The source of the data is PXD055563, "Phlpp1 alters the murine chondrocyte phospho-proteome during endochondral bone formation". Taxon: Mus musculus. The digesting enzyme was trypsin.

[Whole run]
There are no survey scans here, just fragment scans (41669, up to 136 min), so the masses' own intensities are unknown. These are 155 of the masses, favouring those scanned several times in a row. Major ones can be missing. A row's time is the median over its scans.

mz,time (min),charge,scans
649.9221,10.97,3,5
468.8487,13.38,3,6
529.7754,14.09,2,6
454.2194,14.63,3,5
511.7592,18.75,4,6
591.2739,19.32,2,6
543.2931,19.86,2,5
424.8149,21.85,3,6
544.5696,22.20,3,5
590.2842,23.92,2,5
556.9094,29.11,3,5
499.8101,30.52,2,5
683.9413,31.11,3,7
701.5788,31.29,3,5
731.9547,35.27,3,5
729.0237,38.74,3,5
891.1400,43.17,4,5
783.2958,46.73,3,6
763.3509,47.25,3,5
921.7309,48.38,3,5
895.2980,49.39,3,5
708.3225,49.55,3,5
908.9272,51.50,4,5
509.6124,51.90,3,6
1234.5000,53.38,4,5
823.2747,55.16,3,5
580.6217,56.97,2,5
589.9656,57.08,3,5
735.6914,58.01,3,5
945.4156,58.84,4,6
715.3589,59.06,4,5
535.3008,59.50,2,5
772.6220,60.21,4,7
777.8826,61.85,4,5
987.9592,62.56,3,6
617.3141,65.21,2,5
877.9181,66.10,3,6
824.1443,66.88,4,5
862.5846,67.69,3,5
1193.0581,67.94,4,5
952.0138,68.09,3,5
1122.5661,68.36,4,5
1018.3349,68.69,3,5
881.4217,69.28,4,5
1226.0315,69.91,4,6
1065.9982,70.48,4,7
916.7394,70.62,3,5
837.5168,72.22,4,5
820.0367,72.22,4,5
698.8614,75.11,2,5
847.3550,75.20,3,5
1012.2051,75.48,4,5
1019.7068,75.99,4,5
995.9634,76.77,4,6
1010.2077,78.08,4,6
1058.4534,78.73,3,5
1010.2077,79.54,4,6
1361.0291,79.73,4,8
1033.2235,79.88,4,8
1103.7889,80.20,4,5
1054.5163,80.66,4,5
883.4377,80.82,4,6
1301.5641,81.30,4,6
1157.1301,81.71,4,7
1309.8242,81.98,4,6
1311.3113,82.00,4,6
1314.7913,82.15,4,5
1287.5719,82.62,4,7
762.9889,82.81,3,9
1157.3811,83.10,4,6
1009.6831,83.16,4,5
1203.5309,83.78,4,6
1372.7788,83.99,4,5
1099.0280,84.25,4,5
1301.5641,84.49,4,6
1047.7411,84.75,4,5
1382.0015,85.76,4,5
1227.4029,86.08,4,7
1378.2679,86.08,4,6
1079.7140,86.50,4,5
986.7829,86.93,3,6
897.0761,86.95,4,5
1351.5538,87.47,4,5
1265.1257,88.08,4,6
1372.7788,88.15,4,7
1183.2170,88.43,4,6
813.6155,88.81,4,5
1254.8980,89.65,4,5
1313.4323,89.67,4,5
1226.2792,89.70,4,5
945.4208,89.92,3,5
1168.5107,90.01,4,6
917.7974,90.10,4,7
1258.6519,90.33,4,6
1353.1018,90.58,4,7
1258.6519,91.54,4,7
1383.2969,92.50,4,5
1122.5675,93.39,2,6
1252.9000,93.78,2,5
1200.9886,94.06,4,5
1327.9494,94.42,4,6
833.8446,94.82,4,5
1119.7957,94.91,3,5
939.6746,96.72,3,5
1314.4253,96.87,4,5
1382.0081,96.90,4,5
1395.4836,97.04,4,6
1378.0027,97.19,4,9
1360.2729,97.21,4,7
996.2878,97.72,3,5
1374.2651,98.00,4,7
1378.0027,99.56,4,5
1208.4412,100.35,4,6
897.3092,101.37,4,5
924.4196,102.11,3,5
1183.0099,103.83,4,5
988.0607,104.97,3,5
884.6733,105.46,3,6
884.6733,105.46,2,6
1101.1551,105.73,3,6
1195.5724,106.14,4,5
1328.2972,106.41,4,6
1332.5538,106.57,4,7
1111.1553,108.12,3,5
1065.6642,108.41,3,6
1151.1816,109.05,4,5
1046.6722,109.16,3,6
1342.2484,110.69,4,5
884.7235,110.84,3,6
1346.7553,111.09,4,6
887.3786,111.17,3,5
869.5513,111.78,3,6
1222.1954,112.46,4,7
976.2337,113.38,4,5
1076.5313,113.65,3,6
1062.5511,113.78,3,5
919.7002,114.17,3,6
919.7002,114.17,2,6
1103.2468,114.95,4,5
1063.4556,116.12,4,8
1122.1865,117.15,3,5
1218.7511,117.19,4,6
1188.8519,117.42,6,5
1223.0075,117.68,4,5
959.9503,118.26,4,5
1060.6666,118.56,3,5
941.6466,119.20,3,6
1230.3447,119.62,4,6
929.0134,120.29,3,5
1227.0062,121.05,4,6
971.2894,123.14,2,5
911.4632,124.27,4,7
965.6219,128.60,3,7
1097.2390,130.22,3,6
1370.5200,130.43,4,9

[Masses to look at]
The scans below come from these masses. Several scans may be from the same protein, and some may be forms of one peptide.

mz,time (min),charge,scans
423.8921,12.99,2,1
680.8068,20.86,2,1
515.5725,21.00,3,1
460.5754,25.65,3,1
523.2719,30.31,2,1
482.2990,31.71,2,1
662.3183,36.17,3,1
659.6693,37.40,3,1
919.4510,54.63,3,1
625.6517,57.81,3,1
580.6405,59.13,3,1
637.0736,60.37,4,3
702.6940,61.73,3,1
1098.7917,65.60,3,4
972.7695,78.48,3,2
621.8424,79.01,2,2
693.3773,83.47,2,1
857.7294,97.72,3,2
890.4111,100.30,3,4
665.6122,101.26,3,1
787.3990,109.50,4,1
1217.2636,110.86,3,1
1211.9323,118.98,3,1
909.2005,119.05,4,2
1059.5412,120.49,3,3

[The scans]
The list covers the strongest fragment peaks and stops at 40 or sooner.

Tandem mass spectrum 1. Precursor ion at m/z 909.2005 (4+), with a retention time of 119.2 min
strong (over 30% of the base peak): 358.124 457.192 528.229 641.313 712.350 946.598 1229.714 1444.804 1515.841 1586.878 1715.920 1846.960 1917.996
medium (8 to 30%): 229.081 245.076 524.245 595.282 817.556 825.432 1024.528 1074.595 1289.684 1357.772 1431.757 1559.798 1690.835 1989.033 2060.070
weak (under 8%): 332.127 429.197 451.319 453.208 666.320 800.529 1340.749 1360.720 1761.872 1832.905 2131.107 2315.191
Suggested sequence: (ac)-ADEVALALQAAGS(ph)PSAAAAMEAASQPADEPLRK(tmtpro) - 0.80 or (ac)-ADEVALALQAAGSPS(ph)AAAAMEAASQPADEPLRK(tmtpro) - 0.15
Same sequence; the site is what is uncertain.
Source protein: NAD-dependent protein deacetylase sirtuin-1 (Sirt1, Q923E4)
Fragment annotation for the leading candidate: 528.229 is b5, 1229.714 is y8, 457.192 is b4, 358.124 is b3, 1444.804 is y10, 641.313 is b6, 1586.878 is y12, 1515.841 is y11, 1846.960 is y14, 946.598 is y5, 712.350 is b7, 1715.920 is y13, 1917.996 is y15, 1989.033 is y16, 245.076 is DE internal, 817.556 is y4, 2060.070 is y17, 1357.772 is y9, 1024.528 is b10, 229.081 is b2, 825.432 is b8, 1340.749 is y9-NH3, 2131.107 is y18, 2315.191 is y20, 451.319 is y1, 429.197 is a4, 332.127 is AME internal, 800.529 is y4-NH3

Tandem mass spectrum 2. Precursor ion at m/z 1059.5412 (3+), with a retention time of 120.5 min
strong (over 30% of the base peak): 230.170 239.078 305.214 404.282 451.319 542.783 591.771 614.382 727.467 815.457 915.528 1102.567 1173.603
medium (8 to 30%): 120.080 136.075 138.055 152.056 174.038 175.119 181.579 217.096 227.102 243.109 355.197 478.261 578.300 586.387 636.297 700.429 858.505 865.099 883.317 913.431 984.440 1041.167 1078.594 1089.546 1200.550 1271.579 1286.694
Suggested sequence: (tmtpro)-VS(ph)LGGDGTEAITGLTVDQYGMLYK(tmtpro) - 0.99
Source protein: Ataxin-1-like (Atxn1l, P0C7T6)
Fragment annotation: 451.319 is y1, 614.382 is y2, 1173.603 is b10-H3PO4, 305.214 is intact tag, 915.528 is y5, 404.282 is b1, 815.457 is b6-H3PO4, 1102.567 is b9-H3PO4, 727.467 is y3, 586.387 is b3-H3PO4, 136.075 is imm(Y), 1286.694 is b11-H3PO4, 1271.579 is b10, 913.431 is b6, 1078.594 is y6, 700.429 is b5-H3PO4, 1200.550 is b9, 858.505 is y4

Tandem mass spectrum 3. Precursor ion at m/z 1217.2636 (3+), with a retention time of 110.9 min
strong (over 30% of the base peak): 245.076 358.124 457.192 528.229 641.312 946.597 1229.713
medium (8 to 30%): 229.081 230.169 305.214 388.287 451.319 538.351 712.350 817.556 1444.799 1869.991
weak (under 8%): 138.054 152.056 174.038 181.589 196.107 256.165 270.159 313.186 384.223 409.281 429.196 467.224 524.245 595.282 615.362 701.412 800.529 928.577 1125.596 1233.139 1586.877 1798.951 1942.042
Suggested sequence: (ac)-ADEVALALQAAGS(ph)PSAAAAM(ox)EAASQPADEPLRK(tmtpro) - 0.65 or (ac)-ADEVALALQAAGSPS(ph)AAAAM(ox)EAASQPADEPLRK(tmtpro) - 0.20
Same sequence; the site is what is uncertain.
Source protein: NAD-dependent protein deacetylase sirtuin-1 (Sirt1, Q923E4)
Fragment annotation for the leading candidate: 528.229 is b5, 457.192 is b4, 358.124 is b3, 946.597 is y5, 641.312 is b6, 1229.713 is y8, 245.076 is DE internal, 451.319 is y1, 817.556 is y4, 712.350 is b7, 229.081 is b2, 305.214 is intact tag, 1444.799 is y10, 1869.991 is y15-CH4SO, 313.186 is ALQ internal, 615.362 is y8^2, 409.281 is y4^2, 384.223 is ALQA internal, 256.165 is ALA internal, 1586.877 is y12, 800.529 is y4-NH3, 429.196 is a4, 1798.951 is y14-CH4SO

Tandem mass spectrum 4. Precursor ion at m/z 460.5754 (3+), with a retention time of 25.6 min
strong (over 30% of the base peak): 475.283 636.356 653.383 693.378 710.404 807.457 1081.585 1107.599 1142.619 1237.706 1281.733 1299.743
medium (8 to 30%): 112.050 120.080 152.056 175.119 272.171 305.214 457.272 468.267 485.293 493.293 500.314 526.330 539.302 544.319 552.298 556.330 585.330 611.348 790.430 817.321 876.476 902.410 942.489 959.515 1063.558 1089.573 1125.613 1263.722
Suggested sequence: (tmtpro)-TS(ph)PGPAGRPR - 0.75 or (tmtpro)-T(ph)SPGPAGRPR - 0.20
Same sequence; the site is what is uncertain.
Source protein: NOC2 like nucleolar associated transcriptional repressor (Noc2l, J3QK52)
Fragment annotation for the leading candidate: 807.457 is y8, 653.383 is y6, 475.283 is b2-H3PO4, 636.356 is y6-NH3, 710.404 is y7, 693.378 is y7-NH3, 272.171 is y2, 468.267 is y4-NH3, 175.119 is y1, 539.302 is y5-NH3, 790.430 is y8-NH3, 305.214 is intact tag, 876.476 is y9-H3PO4, 556.330 is y5, 485.293 is y4

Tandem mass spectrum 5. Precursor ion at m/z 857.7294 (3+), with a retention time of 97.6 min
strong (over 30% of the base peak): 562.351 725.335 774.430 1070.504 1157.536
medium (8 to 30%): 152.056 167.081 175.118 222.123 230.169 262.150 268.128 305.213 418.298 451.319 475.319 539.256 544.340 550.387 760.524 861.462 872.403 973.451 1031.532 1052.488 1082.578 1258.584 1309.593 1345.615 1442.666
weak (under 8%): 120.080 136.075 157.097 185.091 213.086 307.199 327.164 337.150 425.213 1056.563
Suggested sequence: (tmtpro)-LGSPDSTS(ph)PSTSPTFWNYSR - 0.85 or (tmtpro)-LGSPDST(ph)SPSTSPTFWNYSR - 0.10
Same sequence; the site is what is uncertain.
Source protein: Transmembrane protein 209 (Tmem209, Q8BRG8)
Fragment annotation for the leading candidate: 1070.504 is y8, 562.351 is b3, 774.430 is b5, 1157.536 is y9, 725.335 is y5, 1258.584 is y10, 872.403 is y6, 861.462 is b6, 1031.532 is b8-H3PO4, 973.451 is y7, 1345.615 is y11, 418.298 is b1, 539.256 is y4, 475.319 is b2, 175.118 is y1, 1442.666 is y12, 305.213 is intact tag, 544.340 is b3-H2O, 167.081 is SP-H2O internal, 262.150 is y2, 1052.488 is y8-H2O, 425.213 is y3, 213.086 is PD internal, 120.080 is imm(F), 185.091 is SP internal, 157.097 is SP-CO internal, 136.075 is imm(Y)

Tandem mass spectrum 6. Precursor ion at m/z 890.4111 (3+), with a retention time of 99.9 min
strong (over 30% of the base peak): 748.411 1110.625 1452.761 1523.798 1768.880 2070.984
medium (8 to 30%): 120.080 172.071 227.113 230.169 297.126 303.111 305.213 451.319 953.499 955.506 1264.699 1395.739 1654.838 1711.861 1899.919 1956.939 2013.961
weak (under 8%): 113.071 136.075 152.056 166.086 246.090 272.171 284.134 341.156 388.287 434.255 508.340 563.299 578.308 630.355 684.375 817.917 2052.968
Suggested sequence: (tmtpro)-EEK(tmtpro)DPGMGAMGGMGGGMGGGMF - 0.99
Source protein: 60 kDa heat shock protein, mitochondrial (Hspd1, P63038)
Fragment annotation: 1110.625 is b4, 1523.798 is b9, 1768.880 is b12, 1452.761 is b8, 2070.984 is b16, 1654.838 is b10, 1711.861 is b11, 1264.699 is b6, 1395.739 is b7, 2013.961 is b15, 120.080 is imm(F), 1899.919 is b13, 1956.939 is b14, 303.111 is GGMG internal, 305.213 is intact tag, 297.126 is y2, 172.071 is GGG internal, 166.086 is y1, 246.090 is GMG internal, 2052.968 is b16-H2O, 434.255 is b1, 563.299 is b2

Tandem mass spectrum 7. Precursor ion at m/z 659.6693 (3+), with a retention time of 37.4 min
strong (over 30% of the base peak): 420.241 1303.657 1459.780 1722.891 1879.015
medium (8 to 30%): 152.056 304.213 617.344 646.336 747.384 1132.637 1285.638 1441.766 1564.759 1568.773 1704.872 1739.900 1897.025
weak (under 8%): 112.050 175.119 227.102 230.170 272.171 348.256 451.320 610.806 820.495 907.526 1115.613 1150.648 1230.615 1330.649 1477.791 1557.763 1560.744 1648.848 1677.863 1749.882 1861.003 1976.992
Suggested sequence: (tmtpro)-DPETPQSSGS(ph)K(tmtpro)R - 0.55 or (tmtpro)-DPETPQSS(ph)GSK(tmtpro)R - 0.30 or (tmtpro)-DPETPQS(ph)SGSK(tmtpro)R - 0.10
Same sequence; the site is what is uncertain.
Source protein: Cell division cycle-associated protein 3 (Cdca3, Q99M54)
Fragment annotation for the leading candidate: 1459.780 is y11-H3PO4, 420.241 is b1, 1132.637 is y8-H3PO4, 747.384 is b4, 304.213 is y2^2, 646.336 is b3, 617.344 is y9-H3PO4^2, 175.119 is y1, 907.526 is y6-H3PO4, 1976.992 is parent, 1230.615 is y8, 820.495 is y5-H3PO4, 1557.763 is y11

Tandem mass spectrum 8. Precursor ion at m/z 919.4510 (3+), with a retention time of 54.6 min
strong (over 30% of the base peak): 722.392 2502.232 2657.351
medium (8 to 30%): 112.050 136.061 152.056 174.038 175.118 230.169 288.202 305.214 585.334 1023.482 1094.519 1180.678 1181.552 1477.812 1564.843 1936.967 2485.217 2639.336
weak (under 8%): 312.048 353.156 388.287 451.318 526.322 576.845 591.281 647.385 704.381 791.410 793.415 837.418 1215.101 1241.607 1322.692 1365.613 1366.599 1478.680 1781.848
Suggested sequence: (tmtpro)-K(tmtpro)EANELS(ph)DSAGEDHPAELR - 0.99
Source protein: ATPase MORC2A (Morc2a, Q69ZX6)
Fragment annotation: 722.392 is y6, 1181.552 is y11, 1180.678 is b5, 585.334 is y5, 288.202 is y2, 1936.967 is b13-H3PO4, 175.118 is y1, 1477.812 is b8-H3PO4, 305.214 is intact tag, 1564.843 is b9-H3PO4, 1023.482 is y9, 1094.519 is y10, 647.385 is b6^2, 837.418 is y7, 1478.680 is y14-H3PO4, 704.381 is y6-H2O, 526.322 is b4^2, 591.281 is y11^2

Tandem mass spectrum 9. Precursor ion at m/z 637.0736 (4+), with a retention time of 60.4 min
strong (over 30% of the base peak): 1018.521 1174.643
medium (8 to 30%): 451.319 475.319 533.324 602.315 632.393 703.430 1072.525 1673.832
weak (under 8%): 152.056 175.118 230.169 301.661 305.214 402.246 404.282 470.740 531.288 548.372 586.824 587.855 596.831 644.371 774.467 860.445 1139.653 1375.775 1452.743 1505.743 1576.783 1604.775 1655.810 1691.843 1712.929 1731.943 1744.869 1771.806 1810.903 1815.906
Suggested sequence: (tmtpro)-VEVAAPAHRGT(ph)PDTDLEVQR - 0.99
Source protein: Ataxin-1-like (Atxn1l, P0C7T6)
Fragment annotation: 1673.832 is y15-H3PO4, 533.324 is b2, 632.393 is b3, 703.430 is b4, 1072.525 is y9, 175.118 is y1, 644.371 is y5, 774.467 is b5, 404.282 is b1, 860.445 is y7, 1744.869 is y16-H3PO4, 1576.783 is y14-H3PO4, 1815.906 is y17-H3PO4, 305.214 is intact tag, 1771.806 is y15, 1375.775 is b11-H3PO4, 531.288 is y4, 1505.743 is y13-H3PO4, 402.246 is y3

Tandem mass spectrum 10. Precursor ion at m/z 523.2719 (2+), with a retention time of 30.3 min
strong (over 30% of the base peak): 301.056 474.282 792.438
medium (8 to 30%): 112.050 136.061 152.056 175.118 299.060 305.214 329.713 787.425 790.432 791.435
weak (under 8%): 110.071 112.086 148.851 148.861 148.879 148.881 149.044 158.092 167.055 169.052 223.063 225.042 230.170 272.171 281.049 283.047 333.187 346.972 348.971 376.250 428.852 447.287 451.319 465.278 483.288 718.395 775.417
Suggested sequence: not identified

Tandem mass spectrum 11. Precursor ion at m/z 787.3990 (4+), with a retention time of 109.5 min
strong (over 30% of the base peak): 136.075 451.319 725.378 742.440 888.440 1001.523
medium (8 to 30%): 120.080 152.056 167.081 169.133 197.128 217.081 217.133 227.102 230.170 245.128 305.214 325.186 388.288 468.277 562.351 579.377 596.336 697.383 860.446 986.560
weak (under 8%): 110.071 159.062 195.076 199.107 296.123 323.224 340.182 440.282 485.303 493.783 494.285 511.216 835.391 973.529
Suggested sequence: (tmtpro)-YQEYIPVQSGAS(ph)PELNPFYQK(tmtpro) - 0.70 or (tmtpro)-YQEYIPVQS(ph)GASPELNPFYQK(tmtpro) - 0.20
Same sequence; the site is what is uncertain.
Source protein: ATP-dependent RNA helicase DHX29 (Dhx29, Q6PGC1)
Fragment annotation for the leading candidate: 725.378 is b3, 888.440 is b4, 451.319 is y1, 1001.523 is b5, 136.075 is imm(Y), 742.440 is y3, 120.080 is imm(F), 596.336 is b2, 468.277 is b1, 860.446 is a4, 579.377 is y2, 986.560 is y5, 305.214 is intact tag, 169.133 is PV-CO internal, 562.351 is y2-NH3, 217.133 is PF-CO internal, 697.383 is a3, 227.102 is PE internal, 197.128 is PV internal, 325.186 is PVQ internal, 245.128 is PF internal, 973.529 is a5, 440.282 is a1, 494.285 is y5^2 iso1, 199.107 is PE-CO internal, 493.783 is y5^2

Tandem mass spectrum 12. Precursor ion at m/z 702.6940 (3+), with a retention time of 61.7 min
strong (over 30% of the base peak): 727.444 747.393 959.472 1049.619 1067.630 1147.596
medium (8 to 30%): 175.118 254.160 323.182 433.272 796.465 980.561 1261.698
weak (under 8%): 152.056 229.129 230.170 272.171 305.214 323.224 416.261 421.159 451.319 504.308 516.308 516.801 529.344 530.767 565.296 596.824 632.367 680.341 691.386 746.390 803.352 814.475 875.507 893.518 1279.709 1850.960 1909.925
Suggested sequence: (tmtpro)-QAQDPDPRS(ph)PTLGIAR - 0.99
Source protein: Cell division cycle-associated protein 3 (Cdca3, Q99M54)
Fragment annotation: 1049.619 is y10-H3PO4, 1147.596 is y10, 747.393 is b4, 727.444 is y7, 959.472 is b6, 175.118 is y1, 433.272 is b1, 796.465 is y8-H3PO4, 1261.698 is y12-H3PO4, 254.160 is PR internal, 565.296 is y10-H2O^2, 504.308 is b2, 632.367 is b3, 305.214 is intact tag, 416.261 is y4, 421.159 is PRS(ph) internal, 680.341 is y12^2, 229.129 is y2-NH3, 529.344 is y5

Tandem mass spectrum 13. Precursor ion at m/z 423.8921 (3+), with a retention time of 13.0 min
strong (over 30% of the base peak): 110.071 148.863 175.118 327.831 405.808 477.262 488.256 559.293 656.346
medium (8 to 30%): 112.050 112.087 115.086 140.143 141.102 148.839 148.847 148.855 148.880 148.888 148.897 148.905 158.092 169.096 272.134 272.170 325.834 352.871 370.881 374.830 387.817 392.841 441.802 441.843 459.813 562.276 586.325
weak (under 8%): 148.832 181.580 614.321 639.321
Suggested sequence: (tmtpro)-GDHPAAQNR - 0.99
Source protein: Protoporphyrinogen oxidase (Ppox, P51175)
Fragment annotation: 110.071 is imm(H), 477.262 is b2, 559.293 is y5, 175.118 is y1, 656.346 is y6, 488.256 is y4, 586.325 is a3, 158.092 is y1-NH3, 272.134 is y2-NH3, 112.087 is imm(R-NH3), 614.321 is b3, 639.321 is y6-NH3

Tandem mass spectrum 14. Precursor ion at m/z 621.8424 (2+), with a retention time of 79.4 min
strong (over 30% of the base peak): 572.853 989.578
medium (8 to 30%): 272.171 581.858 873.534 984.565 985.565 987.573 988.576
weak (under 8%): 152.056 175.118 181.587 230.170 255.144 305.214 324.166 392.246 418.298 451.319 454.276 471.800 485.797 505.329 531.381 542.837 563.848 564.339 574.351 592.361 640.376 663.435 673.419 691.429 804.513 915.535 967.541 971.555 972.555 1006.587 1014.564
Suggested sequence: (tmtpro)-SLSVLS(ph)PR - 0.99
Source protein: Smoothelin (Smtn, Q921U8)
Fragment annotation: 572.853 is parent-H3PO4^2, 272.171 is y2, 873.534 is b6-H3PO4, 691.429 is b4, 592.361 is b3, 175.118 is y1, 392.246 is b1, 505.329 is b2, 673.419 is b4-H2O, 663.435 is a4, 305.214 is intact tag, 804.513 is b5, 574.351 is b3-H2O, 640.376 is y6-H3PO4, 454.276 is y4-H3PO4, 255.144 is y2-NH3

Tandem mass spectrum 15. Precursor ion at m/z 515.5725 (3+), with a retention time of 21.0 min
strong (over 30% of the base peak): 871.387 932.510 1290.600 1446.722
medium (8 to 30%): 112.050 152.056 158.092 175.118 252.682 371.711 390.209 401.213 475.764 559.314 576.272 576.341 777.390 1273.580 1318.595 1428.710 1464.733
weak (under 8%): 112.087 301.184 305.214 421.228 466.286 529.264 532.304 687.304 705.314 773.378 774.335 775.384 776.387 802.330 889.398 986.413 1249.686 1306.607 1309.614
Suggested sequence: (tmtpro)-RDPS(ph)EGEASGR - 0.99
Source protein: Serine/threonine-protein kinase MARK1 (Mark1, Q8VHJ5)
Fragment annotation: 871.387 is y9-H3PO4, 576.341 is b2, 175.118 is y1, 576.272 is y6, 390.209 is y4, 371.711 is b4-H3PO4^2, 559.314 is b2-NH3, 158.092 is y1-NH3, 687.304 is y7-H2O, 529.264 is b7-H3PO4^2, 774.335 is y8-H3PO4, 986.413 is y10-H3PO4, 705.314 is y7, 305.214 is intact tag, 112.087 is imm(R-NH3)

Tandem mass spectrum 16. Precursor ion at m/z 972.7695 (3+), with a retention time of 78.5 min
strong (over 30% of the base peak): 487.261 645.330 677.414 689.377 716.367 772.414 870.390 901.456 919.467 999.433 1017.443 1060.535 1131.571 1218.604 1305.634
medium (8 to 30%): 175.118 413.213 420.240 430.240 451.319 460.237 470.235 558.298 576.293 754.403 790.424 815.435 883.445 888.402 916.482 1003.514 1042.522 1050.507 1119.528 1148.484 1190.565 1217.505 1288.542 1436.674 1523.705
Suggested sequence: (tmtpro)-DSS(ph)LTEMSASSMSSAGSTVASAGPSAR - 0.65 or (tmtpro)-DS(ph)SLTEMSASSMSSAGSTVASAGPSAR - 0.35
Same sequence; the site is what is uncertain.
Source protein: Serine/threonine-protein kinase MARK1 (Mark1, Q8VHJ5)
Fragment annotation for the leading candidate: 1060.535 is y12, 716.367 is y8, 1017.443 is b6, 999.433 is b6-H2O, 870.390 is b5-H2O, 1305.634 is y15, 689.377 is b4-H3PO4, 487.261 is y5, 645.330 is y7, 1131.571 is y13, 1218.604 is y14, 919.467 is b6-H3PO4, 916.482 is y10, 1003.514 is y11, 1217.505 is b8-H2O, 815.435 is y9, 175.118 is y1, 420.240 is b1, 558.298 is y6, 430.240 is y4, 576.293 is b3-H3PO4, 1288.542 is b9-H2O, 470.235 is y5-NH3, 1148.484 is b7, 1050.507 is b7-H3PO4, 888.402 is b5, 1436.674 is y16, 1523.705 is y17, 1042.522 is y12-H2O, 413.213 is y4-NH3, 790.424 is b5-H3PO4

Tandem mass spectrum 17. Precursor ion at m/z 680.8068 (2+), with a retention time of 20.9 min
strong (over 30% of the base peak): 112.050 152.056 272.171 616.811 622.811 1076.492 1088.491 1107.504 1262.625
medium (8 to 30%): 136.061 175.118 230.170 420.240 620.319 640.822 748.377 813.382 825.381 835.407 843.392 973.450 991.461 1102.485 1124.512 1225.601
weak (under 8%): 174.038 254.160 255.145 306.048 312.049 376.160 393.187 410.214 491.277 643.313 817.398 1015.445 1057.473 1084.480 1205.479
Suggested sequence: (tmtpro)-DAEQSSS(ph)PR - 0.95
Source protein: Nuclear factor 1 C-type (Nfic, P70255)
Fragment annotation: 272.171 is y2, 175.118 is y1, 991.461 is b7-H3PO4, 843.392 is y8-H3PO4, 420.240 is b1, 620.319 is b3, 748.377 is b4, 835.407 is b5, 255.145 is y2-NH3, 491.277 is b2, 254.160 is y2-H2O, 817.398 is b5-H2O, 643.313 is y6-H3PO4

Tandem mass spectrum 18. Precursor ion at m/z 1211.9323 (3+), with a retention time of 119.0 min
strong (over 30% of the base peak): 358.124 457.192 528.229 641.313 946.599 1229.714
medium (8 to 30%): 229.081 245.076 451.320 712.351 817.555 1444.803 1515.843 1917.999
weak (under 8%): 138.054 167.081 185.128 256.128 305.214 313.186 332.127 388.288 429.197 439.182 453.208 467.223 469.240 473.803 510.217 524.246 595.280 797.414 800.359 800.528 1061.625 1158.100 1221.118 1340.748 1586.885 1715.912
Suggested sequence: (ac)-ADEVALALQAAGS(ph)PSAAAAMEAASQPADEPLRK(tmtpro) - 0.95
Source protein: NAD-dependent protein deacetylase sirtuin-1 (Sirt1, Q923E4)
Fragment annotation: 528.229 is b5, 457.192 is b4, 358.124 is b3, 1229.714 is y8, 641.313 is b6, 946.599 is y5, 245.076 is DE internal, 817.555 is y4, 1444.803 is y10, 712.351 is b7, 229.081 is b2, 451.320 is y1, 1917.999 is y15, 1515.843 is y11, 429.197 is a4, 1586.885 is y12, 1340.748 is y9-NH3, 439.182 is b4-H2O, 1715.912 is y13, 185.128 is AL internal, 1061.625 is y6, 800.528 is y4-NH3, 1158.100 is y20^2, 332.127 is AME internal, 510.217 is b5-H2O, 305.214 is intact tag, 1221.118 is y22-H3PO4^2, 313.186 is ALQ internal, 256.128 is PSA internal, 473.803 is y5^2, 469.240 is PSAAAA internal

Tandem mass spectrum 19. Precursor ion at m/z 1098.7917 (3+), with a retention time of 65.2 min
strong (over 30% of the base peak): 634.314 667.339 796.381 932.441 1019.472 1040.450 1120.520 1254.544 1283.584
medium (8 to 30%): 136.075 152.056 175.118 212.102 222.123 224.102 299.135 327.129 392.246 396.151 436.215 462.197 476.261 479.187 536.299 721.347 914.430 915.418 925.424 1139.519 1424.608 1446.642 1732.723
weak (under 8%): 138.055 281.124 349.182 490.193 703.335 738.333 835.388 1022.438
Suggested sequence: (tmtpro)-SGSMEEDVDTS(ph)PGGDYYTSPNSPTSSSR - 0.95 or (tmtpro)-SGSMEEDVDT(ph)SPGGDYYTSPNSPTSSSR - 0.05
Same sequence; the site is what is uncertain.
Source protein: Nuclear factor 1 C-type (Nfic, P70255)
Fragment annotation for the leading candidate: 932.441 is y9, 1040.450 is b7, 1019.472 is y10, 1120.520 is y11, 634.314 is y6, 1254.544 is b9, 796.381 is b5, 1283.584 is y12, 667.339 is b4, 327.129 is PGGD internal, 1139.519 is b8, 536.299 is b3, 721.347 is y7, 1446.642 is y13, 925.424 is b6, 136.075 is imm(Y), 175.118 is y1, 1424.608 is b11-H3PO4, 212.102 is PN internal, 914.430 is y9-H2O, 915.418 is y9-NH3, 299.135 is SPN internal, 392.246 is b1, 436.215 is y4, 835.388 is y8, 281.124 is SPN-H2O internal, 349.182 is y3, 703.335 is y7-H2O, 1022.438 is b7-H2O, 490.193 is PGGDY internal

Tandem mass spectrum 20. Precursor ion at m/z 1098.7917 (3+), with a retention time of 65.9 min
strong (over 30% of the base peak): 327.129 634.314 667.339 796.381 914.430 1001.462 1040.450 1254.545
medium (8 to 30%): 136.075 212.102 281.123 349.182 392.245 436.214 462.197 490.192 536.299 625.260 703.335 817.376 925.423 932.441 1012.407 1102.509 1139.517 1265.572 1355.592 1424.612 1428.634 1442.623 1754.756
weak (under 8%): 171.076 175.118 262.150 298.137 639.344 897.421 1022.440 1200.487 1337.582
Same precursor as scan 19. A modification may sit on another residue here, which would move the fragments between the two sites. The peaks in common include scan 19's b6, b7, b8, b9, y1, y3, y4 and y6.
Suggested sequence: (tmtpro)-SGSMEEDVDTSPGGDYYTSPNS(ph)PTSSSR - 0.99
Source protein: Nuclear factor 1 C-type (Nfic, P70255)
Fragment annotation: 1040.450 is b7, 634.314 is y6, 914.430 is y9-H3PO4, 796.381 is b5, 327.129 is PGGD internal, 667.339 is b4, 1001.462 is y10-H3PO4, 1254.545 is b9, 1102.509 is y11-H3PO4, 536.299 is b3, 925.423 is b6, 1139.517 is b8, 1012.407 is y9, 1754.756 is y17-H3PO4, 1265.572 is y12-H3PO4, 136.075 is imm(Y), 436.214 is y4, 703.335 is y7-H3PO4, 349.182 is y3, 490.192 is PGGDY internal, 817.376 is y8-H3PO4, 1428.634 is y13-H3PO4, 1424.612 is b11-H2O, 212.102 is PN internal, 1355.592 is b10, 392.245 is b1, 1442.623 is b11, 639.344 is a4, 1200.487 is y11, 1022.440 is b7-H2O, 1337.582 is b10-H2O, 262.150 is y2, 175.118 is y1

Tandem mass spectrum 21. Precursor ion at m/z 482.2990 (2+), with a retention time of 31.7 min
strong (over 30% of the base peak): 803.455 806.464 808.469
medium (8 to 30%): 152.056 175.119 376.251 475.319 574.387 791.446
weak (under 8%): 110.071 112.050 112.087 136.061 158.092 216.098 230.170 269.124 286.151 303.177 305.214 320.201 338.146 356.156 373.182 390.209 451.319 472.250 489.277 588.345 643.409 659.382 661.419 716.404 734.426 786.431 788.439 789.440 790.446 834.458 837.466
Suggested sequence: (tmtpro)-AATLAGR - 0.80
Source protein: Smoothelin (Smtn, Q921U8), if the peptide is right
Fragment annotation: 175.119 is y1, 376.251 is b1, 661.419 is b4, 158.092 is y1-NH3, 286.151 is y3-NH3, 588.345 is y6, 305.214 is intact tag, 303.177 is y3, 112.087 is imm(R-NH3), 643.409 is b4-H2O

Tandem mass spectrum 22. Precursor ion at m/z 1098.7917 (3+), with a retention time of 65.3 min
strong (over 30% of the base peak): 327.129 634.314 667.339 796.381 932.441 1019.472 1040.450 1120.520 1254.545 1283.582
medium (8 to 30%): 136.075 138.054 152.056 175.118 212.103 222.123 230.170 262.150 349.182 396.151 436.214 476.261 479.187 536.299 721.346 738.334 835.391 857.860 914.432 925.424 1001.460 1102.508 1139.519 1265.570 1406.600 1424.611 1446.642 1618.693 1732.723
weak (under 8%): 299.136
The same precursor as scan 19 and at about the same time. The peaks in common include scan 19's y6, y7, y8, y9, y10, y11, y12 and y13.
Suggested sequence: (tmtpro)-SGSMEEDVDTS(ph)PGGDYYTSPNSPTSSSR - 0.95 or (tmtpro)-SGSMEEDVDT(ph)SPGGDYYTSPNSPTSSSR - 0.05
Same sequence; the site is what is uncertain.
Source protein: Nuclear factor 1 C-type (Nfic, P70255)
Fragment annotation for the leading candidate: 932.441 is y9, 1040.450 is b7, 634.314 is y6, 1120.520 is y11, 1019.472 is y10, 1254.545 is b9, 1283.582 is y12, 796.381 is b5, 667.339 is b4, 327.129 is PGGD internal, 1139.519 is b8, 925.424 is b6, 536.299 is b3, 1446.642 is y13, 721.346 is y7, 914.432 is y9-H2O, 175.118 is y1, 136.075 is imm(Y), 1001.460 is y10-H2O, 212.103 is PN internal, 349.182 is y3, 436.214 is y4, 1618.693 is y15, 1265.570 is y12-H2O, 1424.611 is b11-H3PO4, 835.391 is y8, 262.150 is y2, 1102.508 is y11-H2O, 299.136 is SPN internal

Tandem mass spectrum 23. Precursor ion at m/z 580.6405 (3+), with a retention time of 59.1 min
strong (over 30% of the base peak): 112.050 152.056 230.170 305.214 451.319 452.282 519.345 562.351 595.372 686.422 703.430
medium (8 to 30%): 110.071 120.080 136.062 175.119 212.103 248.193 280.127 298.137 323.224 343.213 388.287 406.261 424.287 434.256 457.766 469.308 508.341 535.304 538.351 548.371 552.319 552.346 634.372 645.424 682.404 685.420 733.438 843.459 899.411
Suggested sequence: (tmtpro)-TLPSTS(ph)SSGSK(tmtpro) - 0.50 or (tmtpro)-TLPSTSS(ph)SGSK(tmtpro) - 0.20 or (tmtpro)-TLPST(ph)SSSGSK(tmtpro) - 0.20 or (tmtpro)-TLPS(ph)TSSSGSK(tmtpro) - 0.10
Same sequence; the site is what is uncertain.
Source protein: Nuclear factor 1 C-type (Nfic, P70255)
Fragment annotation for the leading candidate: 451.319 is y1, 519.345 is b2, 305.214 is intact tag, 595.372 is y3, 703.430 is b4, 406.261 is b1, 538.351 is y2, 682.404 is y4, 685.420 is b4-H2O

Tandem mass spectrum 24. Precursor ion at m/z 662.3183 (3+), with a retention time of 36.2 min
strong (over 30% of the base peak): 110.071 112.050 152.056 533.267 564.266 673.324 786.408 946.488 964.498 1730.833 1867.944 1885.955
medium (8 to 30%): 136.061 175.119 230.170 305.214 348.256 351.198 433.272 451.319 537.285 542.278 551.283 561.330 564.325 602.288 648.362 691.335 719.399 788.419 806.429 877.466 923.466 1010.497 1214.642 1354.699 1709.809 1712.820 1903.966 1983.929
Suggested sequence: (tmtpro)-QAGSASASHLAS(ph)PSSSR - 0.99
Source protein: ORC ubiquitin ligase 1 (Obi1, Q8K2Y0)
Fragment annotation: 673.324 is y7-H3PO4, 533.267 is y5, 964.498 is b8, 786.408 is y8-H3PO4, 110.071 is imm(H), 946.488 is b8-H2O, 551.283 is b9^2, 542.278 is b9-H2O^2, 877.466 is b7, 719.399 is b5, 923.466 is y9-H3PO4, 433.272 is b1, 602.288 is y6-H3PO4, 1214.642 is b10, 648.362 is b4, 1354.699 is b12-H3PO4, 806.429 is b6, 1010.497 is y10-H3PO4, 175.119 is y1, 788.419 is b6-H2O, 305.214 is intact tag, 561.330 is b3

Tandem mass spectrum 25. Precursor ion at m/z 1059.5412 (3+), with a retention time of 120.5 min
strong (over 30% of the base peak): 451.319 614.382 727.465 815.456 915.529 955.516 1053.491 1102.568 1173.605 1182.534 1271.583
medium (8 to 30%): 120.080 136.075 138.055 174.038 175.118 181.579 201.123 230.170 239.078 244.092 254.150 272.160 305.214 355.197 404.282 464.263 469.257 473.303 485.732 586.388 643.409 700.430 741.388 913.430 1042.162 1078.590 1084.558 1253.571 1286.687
The same precursor as scan 2 and at about the same time. Recurring here: that scan's b1, b6, b10, y1, y2, y3, y5 and y6.
Suggested sequence: (tmtpro)-VS(ph)LGGDGTEAITGLTVDQYGMLYK(tmtpro) - 0.99
Source protein: Ataxin-1-like (Atxn1l, P0C7T6)
Fragment annotation: 614.382 is y2, 451.319 is y1, 915.529 is y5, 1173.605 is b10-H3PO4, 1182.534 is b9-H2O, 727.465 is y3, 1102.568 is b9-H3PO4, 1053.491 is b8-H2O, 1271.583 is b10, 815.456 is b6-H3PO4, 1286.687 is b11-H3PO4, 473.303 is b2-H3PO4, 586.388 is b3-H3PO4, 404.282 is b1, 305.214 is intact tag, 1253.571 is b10-H2O, 913.430 is b6, 1078.590 is y6, 643.409 is b4-H3PO4, 201.123 is TV internal, 272.160 is ITG internal, 244.092 is DQ internal, 136.075 is imm(Y), 700.430 is b5-H3PO4, 254.150 is ITG-H2O internal, 741.388 is b4

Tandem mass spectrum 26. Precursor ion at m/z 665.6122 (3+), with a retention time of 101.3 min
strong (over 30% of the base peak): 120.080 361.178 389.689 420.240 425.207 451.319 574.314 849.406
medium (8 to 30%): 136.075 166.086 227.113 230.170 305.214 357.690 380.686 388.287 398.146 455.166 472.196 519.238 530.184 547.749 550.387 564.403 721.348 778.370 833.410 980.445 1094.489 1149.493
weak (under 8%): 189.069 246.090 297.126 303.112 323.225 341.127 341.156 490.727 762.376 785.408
Relative to scan 6, this peptide measures about 674.40 Da lighter. Recurring here: scan 6's y1 and y2. Shifted by that mass: that scan's b7 to 721.348 (b4 here), b8 to 778.370 (b5 here), b9 to 849.406 (b6 here), b10 to 980.445 (b7 here), b12 to 1094.489 (b9 here).
Suggested sequence: (tmtpro)-DPGM(ox)GAMGGMGGGMGGGMF - 0.99
Source protein: 60 kDa heat shock protein, mitochondrial (Hspd1, P63038)
Fragment annotation: 574.314 is b3, 420.240 is b1, 120.080 is imm(F), 849.406 is b6, 166.086 is y1, 778.370 is b5, 305.214 is intact tag, 1094.489 is b9, 721.348 is b4, 980.445 is b7, 785.408 is b6-CH4SO, 297.126 is y2, 246.090 is MGG internal, 303.112 is GGMG internal

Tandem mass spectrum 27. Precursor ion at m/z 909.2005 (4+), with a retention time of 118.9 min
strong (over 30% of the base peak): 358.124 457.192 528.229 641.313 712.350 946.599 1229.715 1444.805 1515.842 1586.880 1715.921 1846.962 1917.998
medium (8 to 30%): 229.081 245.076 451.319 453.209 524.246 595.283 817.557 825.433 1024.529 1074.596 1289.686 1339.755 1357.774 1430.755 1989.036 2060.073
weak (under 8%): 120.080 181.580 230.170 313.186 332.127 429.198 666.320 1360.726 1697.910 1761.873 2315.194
Same neutral mass as scan 18, in a different charge state and at about the same time. Recurring here: that scan's y4, y5, y8, y10, y11, y12, y13 and y15.
Suggested sequence: (ac)-ADEVALALQAAGS(ph)PSAAAAMEAASQPADEPLRK(tmtpro) - 0.80 or (ac)-ADEVALALQAAGSPS(ph)AAAAMEAASQPADEPLRK(tmtpro) - 0.15
Same sequence; the site is what is uncertain.
Source protein: NAD-dependent protein deacetylase sirtuin-1 (Sirt1, Q923E4)
Fragment annotation for the leading candidate: 1229.715 is y8, 528.229 is b5, 457.192 is b4, 358.124 is b3, 641.313 is b6, 1444.805 is y10, 1586.880 is y12, 1515.842 is y11, 1846.962 is y14, 946.599 is y5, 712.350 is b7, 1715.921 is y13, 1917.998 is y15, 245.076 is DE internal, 1989.036 is y16, 817.557 is y4, 2060.073 is y17, 1024.529 is b10, 451.319 is y1, 229.081 is b2, 1357.774 is y9, 1339.755 is y9-H2O, 825.433 is b8, 332.127 is AME internal, 2315.194 is y20, 1697.910 is y13-H2O, 429.198 is a4, 313.186 is ALQ internal

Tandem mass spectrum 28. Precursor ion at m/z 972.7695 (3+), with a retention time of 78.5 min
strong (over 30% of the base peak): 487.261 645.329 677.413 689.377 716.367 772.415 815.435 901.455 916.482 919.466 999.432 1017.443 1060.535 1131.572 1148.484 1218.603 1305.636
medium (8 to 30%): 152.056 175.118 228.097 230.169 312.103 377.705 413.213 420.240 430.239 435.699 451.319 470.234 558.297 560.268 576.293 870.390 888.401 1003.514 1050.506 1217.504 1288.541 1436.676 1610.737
Suggested sequence: (tmtpro)-DSS(ph)LTEMSASSMSSAGSTVASAGPSAR - 0.60 or (tmtpro)-DS(ph)SLTEMSASSMSSAGSTVASAGPSAR - 0.35
Same sequence; the site is what is uncertain.
Source protein: Serine/threonine-protein kinase MARK1 (Mark1, Q8VHJ5)
Fragment annotation for the leading candidate: 1060.535 is y12, 1017.443 is b6, 716.367 is y8, 999.432 is b6-H2O, 1305.636 is y15, 919.466 is b6-H3PO4, 689.377 is b4-H3PO4, 487.261 is y5, 645.329 is y7, 1218.603 is y14, 1131.572 is y13, 815.435 is y9, 1148.484 is b7, 916.482 is y10, 1003.514 is y11, 870.390 is b5-H2O, 1217.504 is b8-H2O, 175.118 is y1, 1050.506 is b7-H3PO4, 888.401 is b5, 576.293 is b3-H3PO4, 558.297 is y6, 420.240 is b1, 1288.541 is b9-H2O, 470.234 is y5-NH3, 430.239 is y4, 1436.676 is y16, 413.213 is y4-NH3, 1610.737 is y18

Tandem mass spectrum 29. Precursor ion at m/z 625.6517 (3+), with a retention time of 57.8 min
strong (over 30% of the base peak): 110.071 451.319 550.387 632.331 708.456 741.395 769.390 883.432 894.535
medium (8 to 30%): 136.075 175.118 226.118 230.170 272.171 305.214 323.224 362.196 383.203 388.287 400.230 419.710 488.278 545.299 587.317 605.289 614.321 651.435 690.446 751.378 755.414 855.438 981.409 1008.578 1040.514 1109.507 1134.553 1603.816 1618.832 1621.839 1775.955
Suggested sequence: (tmtpro)-GGS(ph)GSHNWGTVK(tmtpro) - 0.70 or (tmtpro)-GGSGS(ph)HNWGTVK(tmtpro) - 0.25
Same sequence; the site is what is uncertain.
Source protein: SERPINE1 mRNA-binding protein 1 (Serbp1, Q9CY58)
Fragment annotation for the leading candidate: 883.432 is b7-H3PO4, 451.319 is y1, 708.456 is y4, 632.331 is b5-H3PO4, 769.390 is b6-H3PO4, 110.071 is imm(H), 894.535 is y5, 550.387 is y2, 651.435 is y3, 305.214 is intact tag, 1008.578 is y6, 981.409 is b7, 690.446 is y4-H2O, 545.299 is b4-H3PO4, 488.278 is b3-H3PO4

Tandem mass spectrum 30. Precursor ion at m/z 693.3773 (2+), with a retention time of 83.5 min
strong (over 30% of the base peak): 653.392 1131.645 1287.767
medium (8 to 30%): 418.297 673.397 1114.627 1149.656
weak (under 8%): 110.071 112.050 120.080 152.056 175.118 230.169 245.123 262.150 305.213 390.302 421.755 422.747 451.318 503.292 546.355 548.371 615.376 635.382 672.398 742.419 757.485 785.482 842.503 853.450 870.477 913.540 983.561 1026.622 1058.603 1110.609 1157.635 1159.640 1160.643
Suggested sequence: (tmtpro)-IQS(ph)GLGALSR - 0.99
Source protein: Caveolae-associated protein 3 (Cavin3, Q91VJ2)
Fragment annotation: 418.297 is b1, 673.397 is y7, 305.213 is intact tag, 870.477 is y9-H3PO4, 615.376 is b3-H3PO4, 175.118 is y1, 390.302 is a1, 913.540 is b7-H3PO4, 742.419 is y8-H3PO4, 503.292 is y5, 546.355 is b2, 245.123 is y2-NH3, 842.503 is b6-H3PO4, 672.398 is b4-H3PO4, 1026.622 is b8-H3PO4, 262.150 is y2, 785.482 is b5-H3PO4

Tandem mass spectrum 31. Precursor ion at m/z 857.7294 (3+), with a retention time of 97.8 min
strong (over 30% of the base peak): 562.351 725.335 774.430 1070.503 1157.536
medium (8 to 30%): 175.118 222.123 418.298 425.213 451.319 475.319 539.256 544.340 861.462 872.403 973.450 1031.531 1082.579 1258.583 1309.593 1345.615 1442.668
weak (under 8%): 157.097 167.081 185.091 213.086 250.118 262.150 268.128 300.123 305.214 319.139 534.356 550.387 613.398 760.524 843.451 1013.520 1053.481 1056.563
The same precursor as scan 5 and at about the same time. The peaks in common include that scan's y5, y6, y7, y8, y9, y10, y11 and y12.
Suggested sequence: (tmtpro)-LGSPDSTS(ph)PSTSPTFWNYSR - 0.90 or (tmtpro)-LGSPDST(ph)SPSTSPTFWNYSR - 0.10
Same sequence; the site is what is uncertain.
Source protein: Transmembrane protein 209 (Tmem209, Q8BRG8)
Fragment annotation for the leading candidate: 1070.503 is y8, 774.430 is b5, 562.351 is b3, 1157.536 is y9, 725.335 is y5, 1258.583 is y10, 861.462 is b6, 872.403 is y6, 1031.531 is b8-H3PO4, 1345.615 is y11, 418.298 is b1, 539.256 is y4, 973.450 is y7, 1442.668 is y12, 475.319 is b2, 544.340 is b3-H2O, 175.118 is y1, 425.213 is y3, 167.081 is SP-H2O internal, 213.086 is PD internal, 534.356 is a3, 1053.481 is y8-NH3, 262.150 is y2, 185.091 is SP internal, 305.214 is intact tag, 843.451 is b6-H2O, 157.097 is SP-CO internal

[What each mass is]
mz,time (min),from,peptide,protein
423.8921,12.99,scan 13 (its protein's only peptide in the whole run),(tmtpro)-GDHPAAQNR,Ppox (rests on one peptide)
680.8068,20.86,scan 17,(tmtpro)-DAEQSSS(ph)PR,Nfic
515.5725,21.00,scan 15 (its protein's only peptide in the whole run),(tmtpro)-RDPS(ph)EGEASGR,Mark1 (rests on one peptide)
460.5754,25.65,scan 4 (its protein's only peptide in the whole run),(tmtpro)-TS(ph)PGPAGRPR (site uncertain),Noc2l (rests on one peptide)
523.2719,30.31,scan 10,unassigned,-
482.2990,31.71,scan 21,(tmtpro)-AATLAGR (uncertain),"Smtn, if the peptide is right"
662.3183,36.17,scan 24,(tmtpro)-QAGSASASHLAS(ph)PSSSR,Obi1
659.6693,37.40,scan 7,(tmtpro)-DPETPQSSGS(ph)K(tmtpro)R (site uncertain),Cdca3
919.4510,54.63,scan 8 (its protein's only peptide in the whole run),(tmtpro)-K(tmtpro)EANELS(ph)DSAGEDHPAELR,Morc2a (rests on one peptide)
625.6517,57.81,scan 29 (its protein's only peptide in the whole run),(tmtpro)-GGS(ph)GSHNWGTVK(tmtpro) (site uncertain),Serbp1 (rests on one peptide)
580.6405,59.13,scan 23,(tmtpro)-TLPSTS(ph)SSGSK(tmtpro) (site uncertain),Nfic
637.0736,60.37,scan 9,(tmtpro)-VEVAAPAHRGT(ph)PDTDLEVQR,Atxn1l
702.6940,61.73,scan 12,(tmtpro)-QAQDPDPRS(ph)PTLGIAR,Cdca3
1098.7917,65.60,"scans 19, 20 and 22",(tmtpro)-SGSMEEDVDTSPGGDYYTSPNS(ph)PTSSSR,Nfic
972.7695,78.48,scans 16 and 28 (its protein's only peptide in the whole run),(tmtpro)-DSS(ph)LTEMSASSMSSAGSTVASAGPSAR (site uncertain),Mark1 (rests on one peptide)
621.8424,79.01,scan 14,(tmtpro)-SLSVLS(ph)PR,Smtn
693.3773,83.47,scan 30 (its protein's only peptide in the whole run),(tmtpro)-IQS(ph)GLGALSR,Cavin3 (rests on one peptide)
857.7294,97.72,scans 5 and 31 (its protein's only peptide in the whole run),(tmtpro)-LGSPDSTS(ph)PSTSPTFWNYSR (site uncertain),Tmem209 (rests on one peptide)
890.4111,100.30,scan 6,(tmtpro)-EEK(tmtpro)DPGMGAMGGMGGGMGGGMF,Hspd1
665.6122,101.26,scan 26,(tmtpro)-DPGM(ox)GAMGGMGGGMGGGMF,Hspd1
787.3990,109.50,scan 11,(tmtpro)-YQEYIPVQSGAS(ph)PELNPFYQK(tmtpro) (site uncertain),Dhx29
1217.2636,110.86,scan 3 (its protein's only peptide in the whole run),(ac)-ADEVALALQAAGS(ph)PSAAAAM(ox)EAASQPADEPLRK(tmtpro) (site uncertain),Sirt1 (rests on one peptide)
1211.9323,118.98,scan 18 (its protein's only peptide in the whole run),(ac)-ADEVALALQAAGS(ph)PSAAAAMEAASQPADEPLRK(tmtpro),Sirt1 (rests on one peptide)
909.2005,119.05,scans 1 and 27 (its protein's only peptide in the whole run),(ac)-ADEVALALQAAGS(ph)PSAAAAMEAASQPADEPLRK(tmtpro) (site uncertain),Sirt1 (rests on one peptide)
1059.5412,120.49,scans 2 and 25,(tmtpro)-VS(ph)LGGDGTEAITGLTVDQYGMLYK(tmtpro),Atxn1l

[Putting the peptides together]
- Scans 2, 9 and 25: 2 peptides of Ataxin-1-like (Atxn1l, P0C7T6). These scans cover residues 61-84 and 318-337 of its 687 residues.
- Scans 6 and 26: 2 peptides of 60 kDa heat shock protein, mitochondrial (Hspd1, P63038). These scans cover residues 552-573 of its 573 residues.
- Scans 7 and 12: 2 peptides of Cell division cycle-associated protein 3 (Cdca3, Q99M54). These scans cover residues 59-74 and 173-184 of its 266 residues.
- Scans 15, 16 and 28: 2 peptides of Serine/threonine-protein kinase MARK1 (Mark1, Q8VHJ5). These scans cover residues 522-548 and 663-673 of its 795 residues.
- Scans 17, 19, 20, 22 and 23: 3 peptides of Nuclear factor 1 C-type (Nfic, P70255). These scans cover residues 188-196, 270-280 and 284-311 of its 439 residues.